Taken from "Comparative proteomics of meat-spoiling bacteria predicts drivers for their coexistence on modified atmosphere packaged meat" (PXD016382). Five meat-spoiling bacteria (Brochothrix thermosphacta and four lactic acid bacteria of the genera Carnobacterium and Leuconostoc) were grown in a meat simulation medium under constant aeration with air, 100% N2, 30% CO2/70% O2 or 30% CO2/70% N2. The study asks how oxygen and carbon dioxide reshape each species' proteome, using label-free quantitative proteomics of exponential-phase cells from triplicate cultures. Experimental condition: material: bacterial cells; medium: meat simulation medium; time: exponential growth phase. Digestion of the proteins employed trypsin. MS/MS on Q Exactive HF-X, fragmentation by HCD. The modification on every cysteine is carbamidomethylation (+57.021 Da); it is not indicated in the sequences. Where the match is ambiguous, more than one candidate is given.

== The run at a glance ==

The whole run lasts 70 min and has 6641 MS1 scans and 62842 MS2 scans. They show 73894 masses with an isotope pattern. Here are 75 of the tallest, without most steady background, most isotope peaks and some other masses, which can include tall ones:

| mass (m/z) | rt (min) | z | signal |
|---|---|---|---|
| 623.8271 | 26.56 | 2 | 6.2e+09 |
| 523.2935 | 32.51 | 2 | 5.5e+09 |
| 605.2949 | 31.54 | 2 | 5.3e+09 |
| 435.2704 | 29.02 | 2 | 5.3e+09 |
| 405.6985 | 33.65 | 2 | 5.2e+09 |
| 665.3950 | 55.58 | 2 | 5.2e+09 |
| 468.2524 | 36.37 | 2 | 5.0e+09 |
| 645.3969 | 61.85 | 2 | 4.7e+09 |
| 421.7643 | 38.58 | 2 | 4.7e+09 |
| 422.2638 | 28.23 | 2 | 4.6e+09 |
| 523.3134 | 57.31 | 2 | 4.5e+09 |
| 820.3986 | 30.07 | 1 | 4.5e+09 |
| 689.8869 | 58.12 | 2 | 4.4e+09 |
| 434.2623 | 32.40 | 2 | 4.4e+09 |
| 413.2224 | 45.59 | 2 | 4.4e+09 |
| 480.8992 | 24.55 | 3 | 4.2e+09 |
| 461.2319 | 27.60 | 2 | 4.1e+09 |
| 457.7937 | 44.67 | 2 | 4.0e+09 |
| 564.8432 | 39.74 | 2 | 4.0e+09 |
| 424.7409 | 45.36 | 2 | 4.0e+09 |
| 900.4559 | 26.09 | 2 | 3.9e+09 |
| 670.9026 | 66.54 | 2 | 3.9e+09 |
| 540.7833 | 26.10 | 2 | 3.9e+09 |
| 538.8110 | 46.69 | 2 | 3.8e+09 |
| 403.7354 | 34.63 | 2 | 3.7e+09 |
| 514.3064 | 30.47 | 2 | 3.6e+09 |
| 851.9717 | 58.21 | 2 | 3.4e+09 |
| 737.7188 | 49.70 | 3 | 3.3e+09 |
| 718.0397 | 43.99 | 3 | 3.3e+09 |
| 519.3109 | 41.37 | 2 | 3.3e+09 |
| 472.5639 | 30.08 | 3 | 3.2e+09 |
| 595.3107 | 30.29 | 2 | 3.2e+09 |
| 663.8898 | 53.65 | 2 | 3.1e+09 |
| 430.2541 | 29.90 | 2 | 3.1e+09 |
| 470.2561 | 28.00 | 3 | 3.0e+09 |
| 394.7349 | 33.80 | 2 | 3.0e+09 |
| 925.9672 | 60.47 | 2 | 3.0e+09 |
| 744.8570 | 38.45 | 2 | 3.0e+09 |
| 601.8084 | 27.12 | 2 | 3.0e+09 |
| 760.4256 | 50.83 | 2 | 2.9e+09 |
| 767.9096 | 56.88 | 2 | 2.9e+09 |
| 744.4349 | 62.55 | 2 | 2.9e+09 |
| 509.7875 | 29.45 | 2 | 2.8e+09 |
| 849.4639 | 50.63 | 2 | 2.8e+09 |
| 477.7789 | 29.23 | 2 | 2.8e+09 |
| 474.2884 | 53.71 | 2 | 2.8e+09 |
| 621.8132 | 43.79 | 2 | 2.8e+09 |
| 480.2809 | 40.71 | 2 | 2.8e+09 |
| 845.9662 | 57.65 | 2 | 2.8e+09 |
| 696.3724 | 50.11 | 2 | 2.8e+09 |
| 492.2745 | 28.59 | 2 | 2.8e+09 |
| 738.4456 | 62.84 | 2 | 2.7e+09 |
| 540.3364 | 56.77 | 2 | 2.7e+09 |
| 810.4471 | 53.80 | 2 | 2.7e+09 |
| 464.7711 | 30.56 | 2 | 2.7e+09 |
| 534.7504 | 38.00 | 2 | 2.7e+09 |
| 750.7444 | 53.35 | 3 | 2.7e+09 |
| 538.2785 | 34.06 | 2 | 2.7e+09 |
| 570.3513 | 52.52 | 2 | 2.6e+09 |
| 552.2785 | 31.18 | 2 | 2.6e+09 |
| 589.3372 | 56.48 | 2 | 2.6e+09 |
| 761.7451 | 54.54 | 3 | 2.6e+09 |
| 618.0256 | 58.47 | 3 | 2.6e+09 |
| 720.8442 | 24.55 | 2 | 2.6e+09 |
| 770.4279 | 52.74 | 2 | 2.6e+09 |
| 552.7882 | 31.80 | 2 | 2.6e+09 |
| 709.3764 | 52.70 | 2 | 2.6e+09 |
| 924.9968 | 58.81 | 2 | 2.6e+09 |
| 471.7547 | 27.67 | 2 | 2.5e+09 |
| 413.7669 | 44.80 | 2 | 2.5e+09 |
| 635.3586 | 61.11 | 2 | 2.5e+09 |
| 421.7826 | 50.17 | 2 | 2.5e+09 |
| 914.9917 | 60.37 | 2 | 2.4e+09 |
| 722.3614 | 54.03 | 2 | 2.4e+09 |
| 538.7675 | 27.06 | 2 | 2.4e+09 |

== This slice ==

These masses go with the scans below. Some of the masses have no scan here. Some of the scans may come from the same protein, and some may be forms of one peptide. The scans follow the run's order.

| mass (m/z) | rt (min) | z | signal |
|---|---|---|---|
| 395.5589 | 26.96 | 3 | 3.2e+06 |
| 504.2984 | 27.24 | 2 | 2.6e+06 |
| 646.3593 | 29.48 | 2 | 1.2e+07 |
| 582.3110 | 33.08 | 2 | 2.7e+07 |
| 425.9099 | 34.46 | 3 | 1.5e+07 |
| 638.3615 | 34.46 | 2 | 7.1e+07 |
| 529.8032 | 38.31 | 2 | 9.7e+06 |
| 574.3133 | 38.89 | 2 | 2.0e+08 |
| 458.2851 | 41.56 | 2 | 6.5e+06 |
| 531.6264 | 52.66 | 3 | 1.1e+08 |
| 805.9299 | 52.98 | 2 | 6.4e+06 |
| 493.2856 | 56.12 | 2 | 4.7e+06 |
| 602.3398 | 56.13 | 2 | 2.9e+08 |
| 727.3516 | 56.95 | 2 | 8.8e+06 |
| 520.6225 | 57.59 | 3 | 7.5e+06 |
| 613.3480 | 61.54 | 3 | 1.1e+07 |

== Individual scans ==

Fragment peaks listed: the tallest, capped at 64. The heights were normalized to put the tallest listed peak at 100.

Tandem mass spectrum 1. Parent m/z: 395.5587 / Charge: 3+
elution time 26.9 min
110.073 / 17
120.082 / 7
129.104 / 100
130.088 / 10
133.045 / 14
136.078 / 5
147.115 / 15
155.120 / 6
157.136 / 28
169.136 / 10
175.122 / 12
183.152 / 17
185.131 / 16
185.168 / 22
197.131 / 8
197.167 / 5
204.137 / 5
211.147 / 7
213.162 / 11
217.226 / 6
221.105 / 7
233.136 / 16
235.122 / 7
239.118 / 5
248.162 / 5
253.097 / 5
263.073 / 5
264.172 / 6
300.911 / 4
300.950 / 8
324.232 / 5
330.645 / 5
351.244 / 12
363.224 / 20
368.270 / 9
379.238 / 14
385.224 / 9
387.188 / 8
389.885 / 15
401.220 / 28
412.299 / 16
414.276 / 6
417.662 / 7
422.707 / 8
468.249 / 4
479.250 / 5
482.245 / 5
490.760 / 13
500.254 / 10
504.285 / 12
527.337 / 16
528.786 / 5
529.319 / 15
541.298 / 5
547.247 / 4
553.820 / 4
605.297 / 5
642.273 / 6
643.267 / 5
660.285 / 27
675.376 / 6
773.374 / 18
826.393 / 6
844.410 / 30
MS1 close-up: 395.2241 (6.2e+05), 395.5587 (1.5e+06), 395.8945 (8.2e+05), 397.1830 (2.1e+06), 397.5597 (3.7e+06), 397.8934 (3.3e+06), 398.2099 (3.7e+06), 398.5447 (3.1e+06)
Assigned peaks: {"129.104": "y1-H2O", "844.410": "y7", "660.285": "y5", "773.374": "y6", "110.073": "imm(H)", "412.299": "b4", "147.115": "y1", "389.885": "precursor-NH3(3+)", "133.045": "imm(C(cam))", "130.088": "y1-NH3", "500.254": "y4", "385.224": "y3", "387.188": "y6(2+)", "422.707": "y7(2+)", "211.147": "b2-NH3", "642.273": "y5-H2O", "826.393": "y7-H2O", "248.162": "y2", "482.245": "y4-H2O", "643.267": "y5-NH3", "324.232": "b3-NH3", "330.645": "y5(2+)", "479.250": "y8(2+)", "528.786": "y9(2+)"}
Candidates, best first:
1) KVIALCDHTK | near certain
Source protein: DeoR/GlpR family DNA-binding transcription regulator (RAK27_07155, A0AAW9JT41)

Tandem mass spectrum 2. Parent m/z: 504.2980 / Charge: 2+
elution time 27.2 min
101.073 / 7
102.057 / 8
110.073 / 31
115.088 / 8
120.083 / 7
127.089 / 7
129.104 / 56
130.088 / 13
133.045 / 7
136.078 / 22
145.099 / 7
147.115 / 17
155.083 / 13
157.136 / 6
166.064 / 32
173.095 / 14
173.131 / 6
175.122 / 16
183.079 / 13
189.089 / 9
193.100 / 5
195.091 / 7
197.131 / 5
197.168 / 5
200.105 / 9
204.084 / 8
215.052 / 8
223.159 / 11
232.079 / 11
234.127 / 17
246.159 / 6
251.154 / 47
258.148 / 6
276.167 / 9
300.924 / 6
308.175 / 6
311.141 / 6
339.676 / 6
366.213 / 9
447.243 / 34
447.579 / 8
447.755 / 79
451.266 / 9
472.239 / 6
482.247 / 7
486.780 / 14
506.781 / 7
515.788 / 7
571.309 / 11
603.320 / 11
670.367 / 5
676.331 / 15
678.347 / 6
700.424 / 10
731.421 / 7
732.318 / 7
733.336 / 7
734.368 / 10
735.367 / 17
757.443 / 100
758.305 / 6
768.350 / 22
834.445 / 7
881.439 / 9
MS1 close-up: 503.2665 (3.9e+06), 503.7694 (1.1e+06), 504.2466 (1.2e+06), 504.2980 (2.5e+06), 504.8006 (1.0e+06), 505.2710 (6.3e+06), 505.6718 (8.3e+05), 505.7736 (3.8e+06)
Assigned peaks: {"757.443": "y8", "447.755": "y9(2+)", "251.154": "b2", "110.073": "imm(H)", "175.122": "y1", "223.159": "a2", "700.424": "y7", "308.175": "b3"}
Candidates, best first:
1) IHGGAVLANR | very likely
Source protein: DeoR/GlpR family DNA-binding transcription regulator (RAK27_07155, A0AAW9JT41)

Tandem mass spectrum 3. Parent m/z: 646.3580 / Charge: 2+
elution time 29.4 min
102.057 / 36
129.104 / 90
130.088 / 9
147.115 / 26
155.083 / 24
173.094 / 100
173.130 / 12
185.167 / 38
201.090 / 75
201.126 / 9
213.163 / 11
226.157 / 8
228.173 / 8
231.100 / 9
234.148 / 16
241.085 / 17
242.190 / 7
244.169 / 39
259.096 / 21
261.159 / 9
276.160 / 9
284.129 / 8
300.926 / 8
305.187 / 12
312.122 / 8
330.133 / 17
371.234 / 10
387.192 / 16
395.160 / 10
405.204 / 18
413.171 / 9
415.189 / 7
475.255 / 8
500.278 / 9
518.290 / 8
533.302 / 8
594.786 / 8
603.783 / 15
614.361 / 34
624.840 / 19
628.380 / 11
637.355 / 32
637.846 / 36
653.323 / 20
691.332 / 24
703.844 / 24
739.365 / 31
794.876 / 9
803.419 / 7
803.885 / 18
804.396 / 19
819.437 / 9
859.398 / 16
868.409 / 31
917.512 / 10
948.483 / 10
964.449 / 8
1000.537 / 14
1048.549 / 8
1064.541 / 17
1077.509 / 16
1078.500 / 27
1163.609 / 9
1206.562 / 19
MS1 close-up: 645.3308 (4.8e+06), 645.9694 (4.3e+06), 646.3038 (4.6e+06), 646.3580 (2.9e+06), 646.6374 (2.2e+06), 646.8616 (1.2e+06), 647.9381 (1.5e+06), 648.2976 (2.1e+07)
Assigned peaks: {"129.104": "y1-H2O", "244.169": "y2", "637.846": "precursor-NH3(2+)", "102.057": "imm(E)", "614.361": "precursor-CH4SO(2+)", "637.355": "precursor-H2O(2+)", "147.115": "y1", "1064.541": "y10", "1000.537": "y10-CH4SO", "917.512": "y9", "130.088": "y1-NH3", "1163.609": "y11", "475.255": "y5", "226.157": "y2-H2O", "1048.549": "b10", "228.173": "b2"}
Candidates, best first:
1) KVM(ox)TELVSGSPK | near certain
Source protein: Universal stress protein (RAK27_15665, A0AAW9JWV2)
Probable second peptide in the scan: AEEEATVEEEKGAEEASK (3+, m/z 645.97): b2 201.090, y2 234.148, y3 305.187, b3 330.133, y7 691.332, y11 1206.562

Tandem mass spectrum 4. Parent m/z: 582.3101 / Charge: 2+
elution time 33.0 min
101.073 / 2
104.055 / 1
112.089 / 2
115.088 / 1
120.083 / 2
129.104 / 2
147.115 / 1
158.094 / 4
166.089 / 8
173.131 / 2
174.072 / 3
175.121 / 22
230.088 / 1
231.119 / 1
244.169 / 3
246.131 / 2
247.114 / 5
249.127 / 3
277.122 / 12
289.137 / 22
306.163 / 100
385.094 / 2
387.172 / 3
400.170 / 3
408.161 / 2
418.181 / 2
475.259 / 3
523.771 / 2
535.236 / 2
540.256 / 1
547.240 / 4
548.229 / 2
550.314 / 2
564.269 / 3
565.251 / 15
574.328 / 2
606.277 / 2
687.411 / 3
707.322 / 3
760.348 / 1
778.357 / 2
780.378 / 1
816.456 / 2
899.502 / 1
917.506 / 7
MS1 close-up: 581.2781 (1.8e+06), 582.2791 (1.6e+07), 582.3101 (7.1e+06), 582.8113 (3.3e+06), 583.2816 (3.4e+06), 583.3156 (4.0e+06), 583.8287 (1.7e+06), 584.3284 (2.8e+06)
Against scan 3, the neutral mass is about 128.10 Da lighter. Recurring here: that scan's y1, y2, y5 and y9.
Assigned peaks: {"917.506": "y9", "247.114": "b2", "475.259": "y5", "244.169": "y2", "687.411": "y7", "574.328": "y6", "523.771": "y10-H2O(2+)", "550.314": "precursor-CH4SO(2+)", "816.456": "y8", "129.104": "y1-H2O", "147.115": "y1", "899.502": "y9-H2O", "104.055": "imm(M)"}
Candidates, best first:
1) VM(ox)TELVSGSPK | very likely
Source protein: Universal stress protein (RAK27_15665, A0AAW9JWV2)

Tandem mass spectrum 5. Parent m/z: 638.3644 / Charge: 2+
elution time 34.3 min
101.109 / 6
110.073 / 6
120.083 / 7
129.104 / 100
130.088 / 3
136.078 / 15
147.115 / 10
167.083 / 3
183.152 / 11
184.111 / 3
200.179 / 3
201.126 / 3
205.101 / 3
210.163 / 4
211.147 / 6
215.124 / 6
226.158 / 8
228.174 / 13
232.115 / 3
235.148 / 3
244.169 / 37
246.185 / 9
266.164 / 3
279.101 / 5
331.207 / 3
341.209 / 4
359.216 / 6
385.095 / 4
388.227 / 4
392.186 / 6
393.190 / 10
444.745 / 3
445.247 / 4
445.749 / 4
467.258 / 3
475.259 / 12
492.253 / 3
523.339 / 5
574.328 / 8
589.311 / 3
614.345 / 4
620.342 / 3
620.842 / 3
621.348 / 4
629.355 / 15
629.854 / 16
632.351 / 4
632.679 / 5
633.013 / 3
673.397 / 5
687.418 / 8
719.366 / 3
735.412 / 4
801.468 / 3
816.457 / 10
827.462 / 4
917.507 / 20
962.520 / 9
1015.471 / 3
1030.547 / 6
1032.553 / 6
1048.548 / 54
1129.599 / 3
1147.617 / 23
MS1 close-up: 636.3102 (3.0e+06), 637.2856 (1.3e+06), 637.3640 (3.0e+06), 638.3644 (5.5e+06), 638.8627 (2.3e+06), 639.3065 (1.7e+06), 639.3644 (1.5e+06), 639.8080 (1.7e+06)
Relative to scan 3, the neutral mass is about 15.99 Da lighter. The peaks in common include scan 3's b2, y1, y2, y5 and y9. Shifted by that mass: that scan's b10 to 1032.553, y10 to 1048.548, y11 to 1147.617.
Assigned peaks: {"129.104": "y1-H2O", "1048.548": "y10", "244.169": "y2", "1147.617": "y11", "917.507": "y9", "629.854": "precursor-NH3(2+)", "629.355": "precursor-H2O(2+)", "228.174": "b2", "475.259": "y5", "147.115": "y1", "816.457": "y8", "226.158": "y2-H2O", "574.328": "y6", "687.418": "y7", "1030.547": "y10-H2O", "101.109": "a1", "211.147": "b2-NH3", "1032.553": "b10", "359.216": "b3", "388.227": "y4", "341.209": "b3-H2O", "210.163": "b2-H2O", "589.311": "b5", "200.179": "a2", "1129.599": "b11", "801.468": "b7", "130.088": "y1-NH3"}
Candidates, best first:
1) KVMTELVSGSPK | near certain
Source protein: Universal stress protein (RAK27_15665, A0AAW9JWV2)

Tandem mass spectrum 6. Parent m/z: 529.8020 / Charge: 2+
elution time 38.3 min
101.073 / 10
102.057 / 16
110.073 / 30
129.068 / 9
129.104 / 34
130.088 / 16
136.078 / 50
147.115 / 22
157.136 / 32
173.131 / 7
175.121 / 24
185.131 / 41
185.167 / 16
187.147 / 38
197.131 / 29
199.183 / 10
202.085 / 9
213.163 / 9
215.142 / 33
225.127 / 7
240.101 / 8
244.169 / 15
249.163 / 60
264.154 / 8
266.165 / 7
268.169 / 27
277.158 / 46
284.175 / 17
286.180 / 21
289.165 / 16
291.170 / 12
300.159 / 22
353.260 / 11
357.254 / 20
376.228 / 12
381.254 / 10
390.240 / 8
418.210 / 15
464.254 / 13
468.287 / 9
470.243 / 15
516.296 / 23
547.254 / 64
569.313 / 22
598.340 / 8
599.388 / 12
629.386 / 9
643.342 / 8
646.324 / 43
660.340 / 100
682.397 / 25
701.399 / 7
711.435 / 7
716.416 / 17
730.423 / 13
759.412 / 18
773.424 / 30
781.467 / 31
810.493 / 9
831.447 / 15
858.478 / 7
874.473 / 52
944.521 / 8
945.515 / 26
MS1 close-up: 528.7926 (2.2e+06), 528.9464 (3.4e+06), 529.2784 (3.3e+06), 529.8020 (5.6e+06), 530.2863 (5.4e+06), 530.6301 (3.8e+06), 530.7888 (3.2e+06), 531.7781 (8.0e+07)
Assigned peaks: {"660.340": "y5", "547.254": "y4", "874.473": "y7", "185.131": "b2", "157.136": "a2", "773.424": "y6", "268.169": "b3-H2O", "945.515": "y8", "175.121": "y1", "286.180": "b3", "102.057": "imm(E)", "289.165": "y2", "418.210": "y3", "464.254": "y8-H2O(2+)", "381.254": "b4-H2O"}
Candidates, best first:
1) IATIIEENR | near certain
Source protein: DeoR/GlpR family DNA-binding transcription regulator (RAK27_07155, A0AAW9JT41)

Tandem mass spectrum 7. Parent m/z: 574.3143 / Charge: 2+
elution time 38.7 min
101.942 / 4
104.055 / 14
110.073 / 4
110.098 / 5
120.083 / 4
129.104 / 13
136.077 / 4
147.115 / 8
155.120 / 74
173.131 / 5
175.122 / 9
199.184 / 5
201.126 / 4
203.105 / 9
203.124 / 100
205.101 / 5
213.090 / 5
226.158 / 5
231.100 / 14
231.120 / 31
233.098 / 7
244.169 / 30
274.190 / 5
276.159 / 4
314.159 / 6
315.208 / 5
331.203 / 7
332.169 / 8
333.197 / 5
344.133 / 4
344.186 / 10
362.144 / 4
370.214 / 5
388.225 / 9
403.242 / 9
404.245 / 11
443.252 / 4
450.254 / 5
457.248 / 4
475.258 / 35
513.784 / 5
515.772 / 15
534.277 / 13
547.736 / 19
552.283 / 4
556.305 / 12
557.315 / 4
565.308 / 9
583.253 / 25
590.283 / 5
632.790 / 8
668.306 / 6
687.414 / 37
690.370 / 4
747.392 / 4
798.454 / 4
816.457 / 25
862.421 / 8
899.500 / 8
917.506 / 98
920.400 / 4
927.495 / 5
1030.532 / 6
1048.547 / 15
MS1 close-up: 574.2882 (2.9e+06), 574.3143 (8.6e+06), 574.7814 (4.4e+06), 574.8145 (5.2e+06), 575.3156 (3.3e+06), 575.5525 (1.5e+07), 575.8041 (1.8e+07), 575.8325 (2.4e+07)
Compared with scan 4, this peptide measures about 15.99 Da lighter. Shared peaks include that scan's y1, y2, y5, y7, y8 and y9. Shifted by that mass: scan 4's b2 to 231.120.
Assigned peaks: {"203.124": "a2", "917.506": "y9", "687.414": "y7", "475.258": "y5", "231.120": "b2", "244.169": "y2", "816.457": "y8", "515.772": "y10-H2O(2+)", "1048.547": "y10", "104.055": "imm(M)", "231.100": "TE internal", "129.104": "y1-H2O", "344.186": "TEL internal", "388.225": "y4", "203.105": "TE-CO internal", "565.308": "precursor-H2O(2+)", "147.115": "y1", "332.169": "b3", "899.500": "y9-H2O", "233.098": "MT internal", "331.203": "y3", "1030.532": "y10-H2O", "314.159": "b3-H2O", "370.214": "y4-H2O", "213.090": "TE-H2O internal", "205.101": "MT-CO internal", "226.158": "y2-H2O", "450.254": "y9-H2O(2+)", "362.144": "MTE internal", "798.454": "y8-H2O", "457.248": "y5-H2O", "344.133": "MTE-H2O internal"}
Candidates, best first:
1) VMTELVSGSPK | near certain
Source protein: Universal stress protein (RAK27_15665, A0AAW9JWV2)

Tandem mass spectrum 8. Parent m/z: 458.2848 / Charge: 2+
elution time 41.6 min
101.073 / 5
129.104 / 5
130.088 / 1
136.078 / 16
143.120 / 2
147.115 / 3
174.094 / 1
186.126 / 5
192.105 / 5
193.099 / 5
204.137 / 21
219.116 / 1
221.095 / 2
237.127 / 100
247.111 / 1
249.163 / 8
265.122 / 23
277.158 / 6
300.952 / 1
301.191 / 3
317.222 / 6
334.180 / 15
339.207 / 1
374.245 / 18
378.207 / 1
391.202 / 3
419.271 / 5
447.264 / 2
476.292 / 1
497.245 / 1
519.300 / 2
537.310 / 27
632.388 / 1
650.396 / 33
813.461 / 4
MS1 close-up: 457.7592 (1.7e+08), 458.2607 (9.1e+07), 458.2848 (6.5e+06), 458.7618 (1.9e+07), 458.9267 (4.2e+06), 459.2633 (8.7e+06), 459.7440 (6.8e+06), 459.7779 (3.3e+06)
Assigned peaks: {"204.137": "y2", "147.115": "y1", "301.191": "y3", "130.088": "y1-NH3"}
Candidates, best first:
1) TSVTLLPGK | very likely
Source protein: DeoR/GlpR family DNA-binding transcription regulator (RAK27_07155, A0AAW9JT41)

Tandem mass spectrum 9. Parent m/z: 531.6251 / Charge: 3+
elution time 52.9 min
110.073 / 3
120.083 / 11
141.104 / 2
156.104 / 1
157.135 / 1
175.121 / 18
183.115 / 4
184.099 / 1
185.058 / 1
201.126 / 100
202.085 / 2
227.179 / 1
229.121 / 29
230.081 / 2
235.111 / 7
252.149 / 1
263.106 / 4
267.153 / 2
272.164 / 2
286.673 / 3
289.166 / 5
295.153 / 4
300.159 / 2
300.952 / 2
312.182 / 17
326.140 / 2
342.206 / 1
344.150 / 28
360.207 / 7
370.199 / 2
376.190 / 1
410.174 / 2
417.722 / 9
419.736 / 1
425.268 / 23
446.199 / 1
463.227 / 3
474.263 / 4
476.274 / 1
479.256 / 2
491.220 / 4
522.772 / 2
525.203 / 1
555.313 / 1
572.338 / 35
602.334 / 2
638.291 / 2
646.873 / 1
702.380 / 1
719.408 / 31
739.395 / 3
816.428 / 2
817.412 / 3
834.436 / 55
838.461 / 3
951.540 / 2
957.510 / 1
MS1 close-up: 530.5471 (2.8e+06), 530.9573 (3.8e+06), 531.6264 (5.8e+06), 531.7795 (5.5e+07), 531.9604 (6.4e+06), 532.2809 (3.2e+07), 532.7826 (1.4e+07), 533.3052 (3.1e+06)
Assigned peaks: {"175.121": "y1", "289.166": "y2", "739.395": "y6", "110.073": "imm(H)", "838.461": "y7", "230.081": "b2", "202.085": "a2", "602.334": "y5", "370.199": "y6(2+)", "951.540": "y8", "419.736": "y7(2+)", "476.274": "y8(2+)", "646.873": "y11(2+)"}
Candidates, best first:
1) NDADLLIVHVVDNR | very likely
Source protein: Universal stress protein (RAK27_15665, A0AAW9JWV2)
Probable second peptide in the scan: DLDFFIHR (2+, m/z 531.78): b2 229.121, y2 312.182, b3 344.150, y3 425.268, b4 491.220, y4 572.338, b5 638.291, y5 719.408, y6 834.436

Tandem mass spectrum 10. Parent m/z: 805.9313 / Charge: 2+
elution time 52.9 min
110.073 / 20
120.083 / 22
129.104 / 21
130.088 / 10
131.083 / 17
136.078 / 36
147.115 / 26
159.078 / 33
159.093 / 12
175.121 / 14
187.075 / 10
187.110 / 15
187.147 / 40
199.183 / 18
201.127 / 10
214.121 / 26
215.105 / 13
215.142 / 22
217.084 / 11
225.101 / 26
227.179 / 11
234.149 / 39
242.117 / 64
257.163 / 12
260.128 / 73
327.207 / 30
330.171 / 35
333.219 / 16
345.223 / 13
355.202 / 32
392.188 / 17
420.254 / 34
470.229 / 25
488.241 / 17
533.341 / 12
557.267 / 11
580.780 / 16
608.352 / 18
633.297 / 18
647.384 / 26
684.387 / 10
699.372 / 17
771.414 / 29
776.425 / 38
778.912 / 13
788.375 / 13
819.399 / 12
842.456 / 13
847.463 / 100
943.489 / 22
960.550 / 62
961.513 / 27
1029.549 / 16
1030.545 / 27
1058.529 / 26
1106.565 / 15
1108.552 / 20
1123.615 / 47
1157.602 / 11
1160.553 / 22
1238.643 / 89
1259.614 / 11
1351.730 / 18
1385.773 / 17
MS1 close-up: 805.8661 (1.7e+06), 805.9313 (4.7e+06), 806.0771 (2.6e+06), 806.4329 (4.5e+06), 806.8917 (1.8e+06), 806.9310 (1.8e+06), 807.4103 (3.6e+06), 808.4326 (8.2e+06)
Assigned peaks: {"847.463": "y8", "1238.643": "y11", "260.128": "b3", "242.117": "b3-H2O", "960.550": "y9", "1123.615": "y10", "187.147": "TI-CO internal", "234.149": "y2", "776.425": "y7", "136.078": "imm(Y)", "330.171": "TID internal", "420.254": "y4", "159.078": "b2", "355.202": "b4-H2O", "647.384": "y6", "147.115": "y1", "470.229": "b5-H2O", "215.142": "TI internal", "129.104": "y1-H2O", "633.297": "b6-H2O", "1351.730": "y12", "488.241": "b5", "392.188": "IDY internal", "131.083": "a2", "333.219": "y3", "187.110": "SV internal", "533.341": "y5", "130.088": "y1-NH3", "201.127": "LS internal"}
Candidates, best first:
1) SATIDYLAENLSVSK | near certain
Source protein: DeoR/GlpR family DNA-binding transcription regulator (RAK27_07155, A0AAW9JT41)
Probable second peptide in the scan: WVHYGLTSTDVVDTAYGYQLK (3+, m/z 806.08): y5 608.352, y6 771.414, y7 842.456, y9 1058.529, y10 1157.602, b10 1160.553

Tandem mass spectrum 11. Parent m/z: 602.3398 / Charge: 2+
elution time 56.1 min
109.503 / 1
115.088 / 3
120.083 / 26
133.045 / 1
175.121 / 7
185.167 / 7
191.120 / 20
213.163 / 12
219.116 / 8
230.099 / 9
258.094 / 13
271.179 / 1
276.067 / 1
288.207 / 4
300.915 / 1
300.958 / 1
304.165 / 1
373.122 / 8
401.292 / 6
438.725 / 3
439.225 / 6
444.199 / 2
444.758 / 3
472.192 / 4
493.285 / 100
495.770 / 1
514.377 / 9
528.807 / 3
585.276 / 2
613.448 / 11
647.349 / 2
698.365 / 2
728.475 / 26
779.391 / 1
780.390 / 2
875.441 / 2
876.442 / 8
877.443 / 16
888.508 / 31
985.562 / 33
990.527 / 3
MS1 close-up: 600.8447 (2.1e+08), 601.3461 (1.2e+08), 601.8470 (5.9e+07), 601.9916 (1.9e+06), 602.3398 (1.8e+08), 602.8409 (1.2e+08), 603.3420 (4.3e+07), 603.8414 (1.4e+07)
Assigned peaks: {"493.285": "y8(2+)", "985.562": "y8", "888.508": "y7", "120.083": "imm(F)", "728.475": "y6", "191.120": "a2", "258.094": "PC internal", "213.163": "VL internal", "613.448": "y5", "514.377": "y4", "230.099": "PC-CO internal", "219.116": "b2", "373.122": "PCD internal", "175.121": "y1", "185.167": "VL-CO internal", "401.292": "y3", "472.192": "PCDV internal", "288.207": "y2", "444.758": "y7(2+)", "528.807": "y9(2+)", "585.276": "PCDVL internal", "698.365": "PCDVLI internal", "276.067": "CD internal", "271.179": "y2-NH3", "133.045": "imm(C(cam))"}
Candidates, best first:
1) FAPCDVLIIR | near certain
Source protein: Universal stress protein (RAK27_15665, A0AAW9JWV2)

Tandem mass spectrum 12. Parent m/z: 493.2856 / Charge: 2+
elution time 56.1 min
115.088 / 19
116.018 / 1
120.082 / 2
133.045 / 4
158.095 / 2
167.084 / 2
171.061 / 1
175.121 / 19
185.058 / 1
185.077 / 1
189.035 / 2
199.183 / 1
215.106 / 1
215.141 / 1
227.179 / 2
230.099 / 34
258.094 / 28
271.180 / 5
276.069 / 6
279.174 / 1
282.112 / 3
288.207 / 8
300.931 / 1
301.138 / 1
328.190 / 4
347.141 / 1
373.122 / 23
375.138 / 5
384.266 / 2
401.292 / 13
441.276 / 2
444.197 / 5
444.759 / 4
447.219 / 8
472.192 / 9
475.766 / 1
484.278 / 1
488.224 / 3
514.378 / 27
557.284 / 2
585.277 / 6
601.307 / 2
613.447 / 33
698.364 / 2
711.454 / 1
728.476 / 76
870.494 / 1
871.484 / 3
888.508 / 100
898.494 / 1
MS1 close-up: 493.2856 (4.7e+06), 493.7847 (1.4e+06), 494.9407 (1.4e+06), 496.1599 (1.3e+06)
Compared with scan 11, the neutral mass is about 218.11 Da lighter. The two peak together, so the shorter may have broken off the longer in the ion source. Shared peaks include scan 11's y1, y2, y3, y4, y5, y6, y7 and y7(2+).
Assigned peaks: {"888.508": "y7", "728.476": "y6", "230.099": "a2", "613.447": "y5", "258.094": "b2", "514.378": "y4", "373.122": "b3", "175.121": "y1", "401.292": "y3", "472.192": "b4", "288.207": "y2", "585.277": "b5", "276.069": "CD internal", "444.197": "a4", "375.138": "CDV internal", "271.180": "y2-NH3", "133.045": "imm(C(cam))", "328.190": "DVL internal", "444.759": "y7(2+)", "871.484": "y7-NH3", "488.224": "CDVL internal", "698.364": "b6", "441.276": "DVLI internal", "158.095": "y1-NH3", "384.266": "y3-NH3", "557.284": "a5", "227.179": "LI internal", "484.278": "precursor-H2O(2+)", "215.106": "DV internal", "199.183": "LI-CO internal", "870.494": "y7-H2O", "711.454": "y6-NH3"}
Candidates, best first:
1) PCDVLIIR | near certain
Source protein: Universal stress protein (RAK27_15665, A0AAW9JWV2)

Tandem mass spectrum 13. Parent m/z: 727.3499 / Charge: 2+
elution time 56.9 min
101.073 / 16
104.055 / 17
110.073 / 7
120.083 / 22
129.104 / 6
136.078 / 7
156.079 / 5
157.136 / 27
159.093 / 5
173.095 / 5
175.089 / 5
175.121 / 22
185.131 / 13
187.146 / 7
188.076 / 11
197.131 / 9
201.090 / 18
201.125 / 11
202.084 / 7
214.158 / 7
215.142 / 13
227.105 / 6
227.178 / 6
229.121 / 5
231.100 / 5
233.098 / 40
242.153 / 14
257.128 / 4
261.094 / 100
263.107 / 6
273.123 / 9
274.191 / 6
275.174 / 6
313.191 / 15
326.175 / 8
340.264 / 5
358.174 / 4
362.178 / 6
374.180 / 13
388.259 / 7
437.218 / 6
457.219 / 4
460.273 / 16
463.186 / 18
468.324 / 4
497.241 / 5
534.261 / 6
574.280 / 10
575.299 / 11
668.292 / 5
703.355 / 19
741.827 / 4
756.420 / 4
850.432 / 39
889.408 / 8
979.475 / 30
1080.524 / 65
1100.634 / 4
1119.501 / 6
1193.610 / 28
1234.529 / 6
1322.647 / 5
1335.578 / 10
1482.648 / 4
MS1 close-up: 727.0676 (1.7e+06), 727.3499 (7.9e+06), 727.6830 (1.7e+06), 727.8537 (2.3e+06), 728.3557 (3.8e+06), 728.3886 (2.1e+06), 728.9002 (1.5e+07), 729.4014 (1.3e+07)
Assigned peaks: {"261.094": "b2", "1080.524": "y8", "233.098": "a2", "850.432": "y6", "979.475": "y7", "1193.610": "y9", "175.121": "y1", "120.083": "imm(F)", "703.355": "y5", "104.055": "imm(M)", "101.073": "imm(Q)", "460.273": "y3", "374.180": "b3", "215.142": "IT internal", "575.299": "y4", "197.131": "IT-H2O internal", "187.146": "IT-CO internal", "274.191": "y2", "231.100": "TE internal", "1322.647": "y10", "159.093": "imm(W)", "457.219": "b4-H2O"}
Candidates, best first:
1) MEITEFQDWVR | near certain
Source protein: MazG-like family protein (RAK27_14295, A0AAW9JW59)
Probable second peptide in the scan: AIQLSNAFTDTEWEHFDR (3+, m/z 727.35): b2 185.131, b3 313.191, y3 437.218, y4 574.280, y6 889.408, y8 1119.501, y9 1234.529, y10 1335.578, y11 1482.648

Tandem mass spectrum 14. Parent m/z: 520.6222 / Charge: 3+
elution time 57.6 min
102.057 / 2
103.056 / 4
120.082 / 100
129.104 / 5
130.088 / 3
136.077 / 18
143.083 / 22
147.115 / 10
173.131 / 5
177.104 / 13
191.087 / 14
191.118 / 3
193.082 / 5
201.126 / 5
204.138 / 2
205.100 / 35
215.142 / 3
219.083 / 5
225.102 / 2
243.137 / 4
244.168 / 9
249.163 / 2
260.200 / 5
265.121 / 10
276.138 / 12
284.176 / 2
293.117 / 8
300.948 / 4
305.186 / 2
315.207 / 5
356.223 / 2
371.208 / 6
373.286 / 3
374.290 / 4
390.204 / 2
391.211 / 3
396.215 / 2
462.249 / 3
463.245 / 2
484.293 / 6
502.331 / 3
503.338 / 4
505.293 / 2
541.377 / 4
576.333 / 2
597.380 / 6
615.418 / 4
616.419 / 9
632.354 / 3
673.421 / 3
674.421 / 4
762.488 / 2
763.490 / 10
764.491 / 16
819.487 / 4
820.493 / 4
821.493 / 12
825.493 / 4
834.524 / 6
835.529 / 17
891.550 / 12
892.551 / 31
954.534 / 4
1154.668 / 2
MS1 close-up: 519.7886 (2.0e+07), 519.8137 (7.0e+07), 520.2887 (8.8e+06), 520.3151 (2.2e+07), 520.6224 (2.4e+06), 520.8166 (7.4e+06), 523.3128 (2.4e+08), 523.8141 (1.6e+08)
Assigned peaks: {"136.077": "imm(Y)", "177.104": "y3-H2O(2+)", "265.121": "a2", "147.115": "y1", "293.117": "b2", "597.380": "y5", "371.208": "y3", "484.293": "y4", "129.104": "y1-H2O", "954.534": "y8", "825.493": "y7", "130.088": "y1-NH3", "284.176": "y2", "102.057": "imm(E)"}
Candidates, best first:
1) YEISLEDILISHK | very likely
Source protein: MazG-like family protein (RAK27_14295, A0AAW9JW59)
Probable second peptide in the scan: FGAFIEIIK (2+, m/z 519.31): b2 205.100, y2 260.200, b3 276.138, y3 373.286, y4 502.331, y5 615.418, y6 762.488

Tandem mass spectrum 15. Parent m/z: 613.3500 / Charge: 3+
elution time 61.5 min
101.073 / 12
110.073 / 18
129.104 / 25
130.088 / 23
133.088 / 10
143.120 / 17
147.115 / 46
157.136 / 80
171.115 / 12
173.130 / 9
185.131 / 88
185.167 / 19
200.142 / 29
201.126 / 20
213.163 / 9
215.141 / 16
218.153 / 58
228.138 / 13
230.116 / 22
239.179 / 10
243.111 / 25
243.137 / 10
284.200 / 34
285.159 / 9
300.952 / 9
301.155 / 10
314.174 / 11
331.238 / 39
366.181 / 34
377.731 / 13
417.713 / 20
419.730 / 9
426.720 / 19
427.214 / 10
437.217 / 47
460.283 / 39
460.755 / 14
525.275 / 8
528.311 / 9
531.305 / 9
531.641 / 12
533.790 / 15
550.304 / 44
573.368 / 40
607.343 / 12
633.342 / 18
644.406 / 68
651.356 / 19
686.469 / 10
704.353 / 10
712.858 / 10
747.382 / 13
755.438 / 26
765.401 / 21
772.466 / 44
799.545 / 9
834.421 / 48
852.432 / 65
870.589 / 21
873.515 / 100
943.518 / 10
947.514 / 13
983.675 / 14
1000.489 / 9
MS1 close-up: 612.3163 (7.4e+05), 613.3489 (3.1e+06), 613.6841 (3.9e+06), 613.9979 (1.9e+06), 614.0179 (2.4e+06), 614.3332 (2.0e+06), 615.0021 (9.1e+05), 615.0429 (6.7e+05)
Assigned peaks: {"873.515": "y8", "185.131": "AI internal", "157.136": "AI-CO internal", "644.406": "y6", "852.432": "b8", "218.153": "y2", "834.421": "b8-H2O", "437.217": "b4", "147.115": "y1", "550.304": "b5", "772.466": "y7", "573.368": "y5", "460.283": "y4", "331.238": "y3", "366.181": "b3", "200.142": "y2-H2O", "755.438": "y7-NH3", "129.104": "y1-H2O", "130.088": "y1-NH3", "230.116": "TQ internal", "765.401": "b7", "417.713": "b8-H2O(2+)", "201.126": "a2", "426.720": "b8(2+)", "651.356": "b6", "110.073": "imm(H)", "633.342": "b6-H2O", "215.141": "IT internal", "533.790": "b10(2+)", "947.514": "b9-H2O", "377.731": "y7-H2O(2+)", "747.382": "b7-H2O", "607.343": "precursor-H2O(3+)", "101.073": "imm(Q)", "314.174": "AIE internal", "243.137": "IE internal", "301.155": "TQA internal", "528.311": "y10-H2O(2+)", "525.275": "b10-NH3(2+)"}
Candidates, best first:
1) DIHAITNSLTQAIELAK | near certain
Source protein: DeoR/GlpR family DNA-binding transcription regulator (RAK27_07155, A0AAW9JT41)
Probable second peptide in the scan: NQIAIALTLLR (2+, m/z 613.39): b2 243.111, y6 686.469, y7 799.545, y8 870.589, y9 983.675

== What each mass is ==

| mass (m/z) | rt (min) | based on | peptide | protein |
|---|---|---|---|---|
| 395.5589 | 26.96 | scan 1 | KVIALCDHTK | DeoR/GlpR family DNA-binding transcription regulator (A0AAW9JT41) |
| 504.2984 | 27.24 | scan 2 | IHGGAVLANR | DeoR/GlpR family DNA-binding transcription regulator (A0AAW9JT41) |
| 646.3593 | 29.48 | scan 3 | KVM(ox)TELVSGSPK | Universal stress protein (A0AAW9JWV2) |
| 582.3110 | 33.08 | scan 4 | VM(ox)TELVSGSPK | Universal stress protein (A0AAW9JWV2) |
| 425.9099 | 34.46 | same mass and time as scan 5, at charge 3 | KVMTELVSGSPK | Universal stress protein (A0AAW9JWV2) |
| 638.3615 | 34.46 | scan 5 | KVMTELVSGSPK | Universal stress protein (A0AAW9JWV2) |
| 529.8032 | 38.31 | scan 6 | IATIIEENR | DeoR/GlpR family DNA-binding transcription regulator (A0AAW9JT41) |
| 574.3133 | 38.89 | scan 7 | VMTELVSGSPK | Universal stress protein (A0AAW9JWV2) |
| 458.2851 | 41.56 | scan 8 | TSVTLLPGK | DeoR/GlpR family DNA-binding transcription regulator (A0AAW9JT41) |
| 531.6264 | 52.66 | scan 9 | NDADLLIVHVVDNR | Universal stress protein (A0AAW9JWV2) |
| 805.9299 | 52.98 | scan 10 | SATIDYLAENLSVSK | DeoR/GlpR family DNA-binding transcription regulator (A0AAW9JT41) |
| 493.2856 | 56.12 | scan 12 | PCDVLIIR | Universal stress protein (A0AAW9JWV2) |
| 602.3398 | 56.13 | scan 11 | FAPCDVLIIR | Universal stress protein (A0AAW9JWV2) |
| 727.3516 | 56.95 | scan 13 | MEITEFQDWVR | MazG-like family protein (A0AAW9JW59) |
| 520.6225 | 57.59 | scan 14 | YEISLEDILISHK | MazG-like family protein (A0AAW9JW59) |
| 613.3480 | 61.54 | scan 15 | DIHAITNSLTQAIELAK | DeoR/GlpR family DNA-binding transcription regulator (A0AAW9JT41) |

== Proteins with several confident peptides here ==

- Scans 1, 2, 6, 8, 10 and 15: 6 peptides of DeoR/GlpR family DNA-binding transcription regulator (RAK27_07155, A0AAW9JT41). These scans cover residues 10-33, 52-61, 115-131, 135-143 and 200-209 of its 255 residues.
- Scans 3, 4, 5, 7, 9, 11 and 12: 5 peptides of Universal stress protein (RAK27_15665, A0AAW9JWV2). These scans cover residues 35-48, 87-98 and 139-148 of its 157 residues.
- Scans 13 and 14: 2 peptides of MazG-like family protein (RAK27_14295, A0AAW9JW59). These scans cover residues 1-11 and 84-96 of its 106 residues.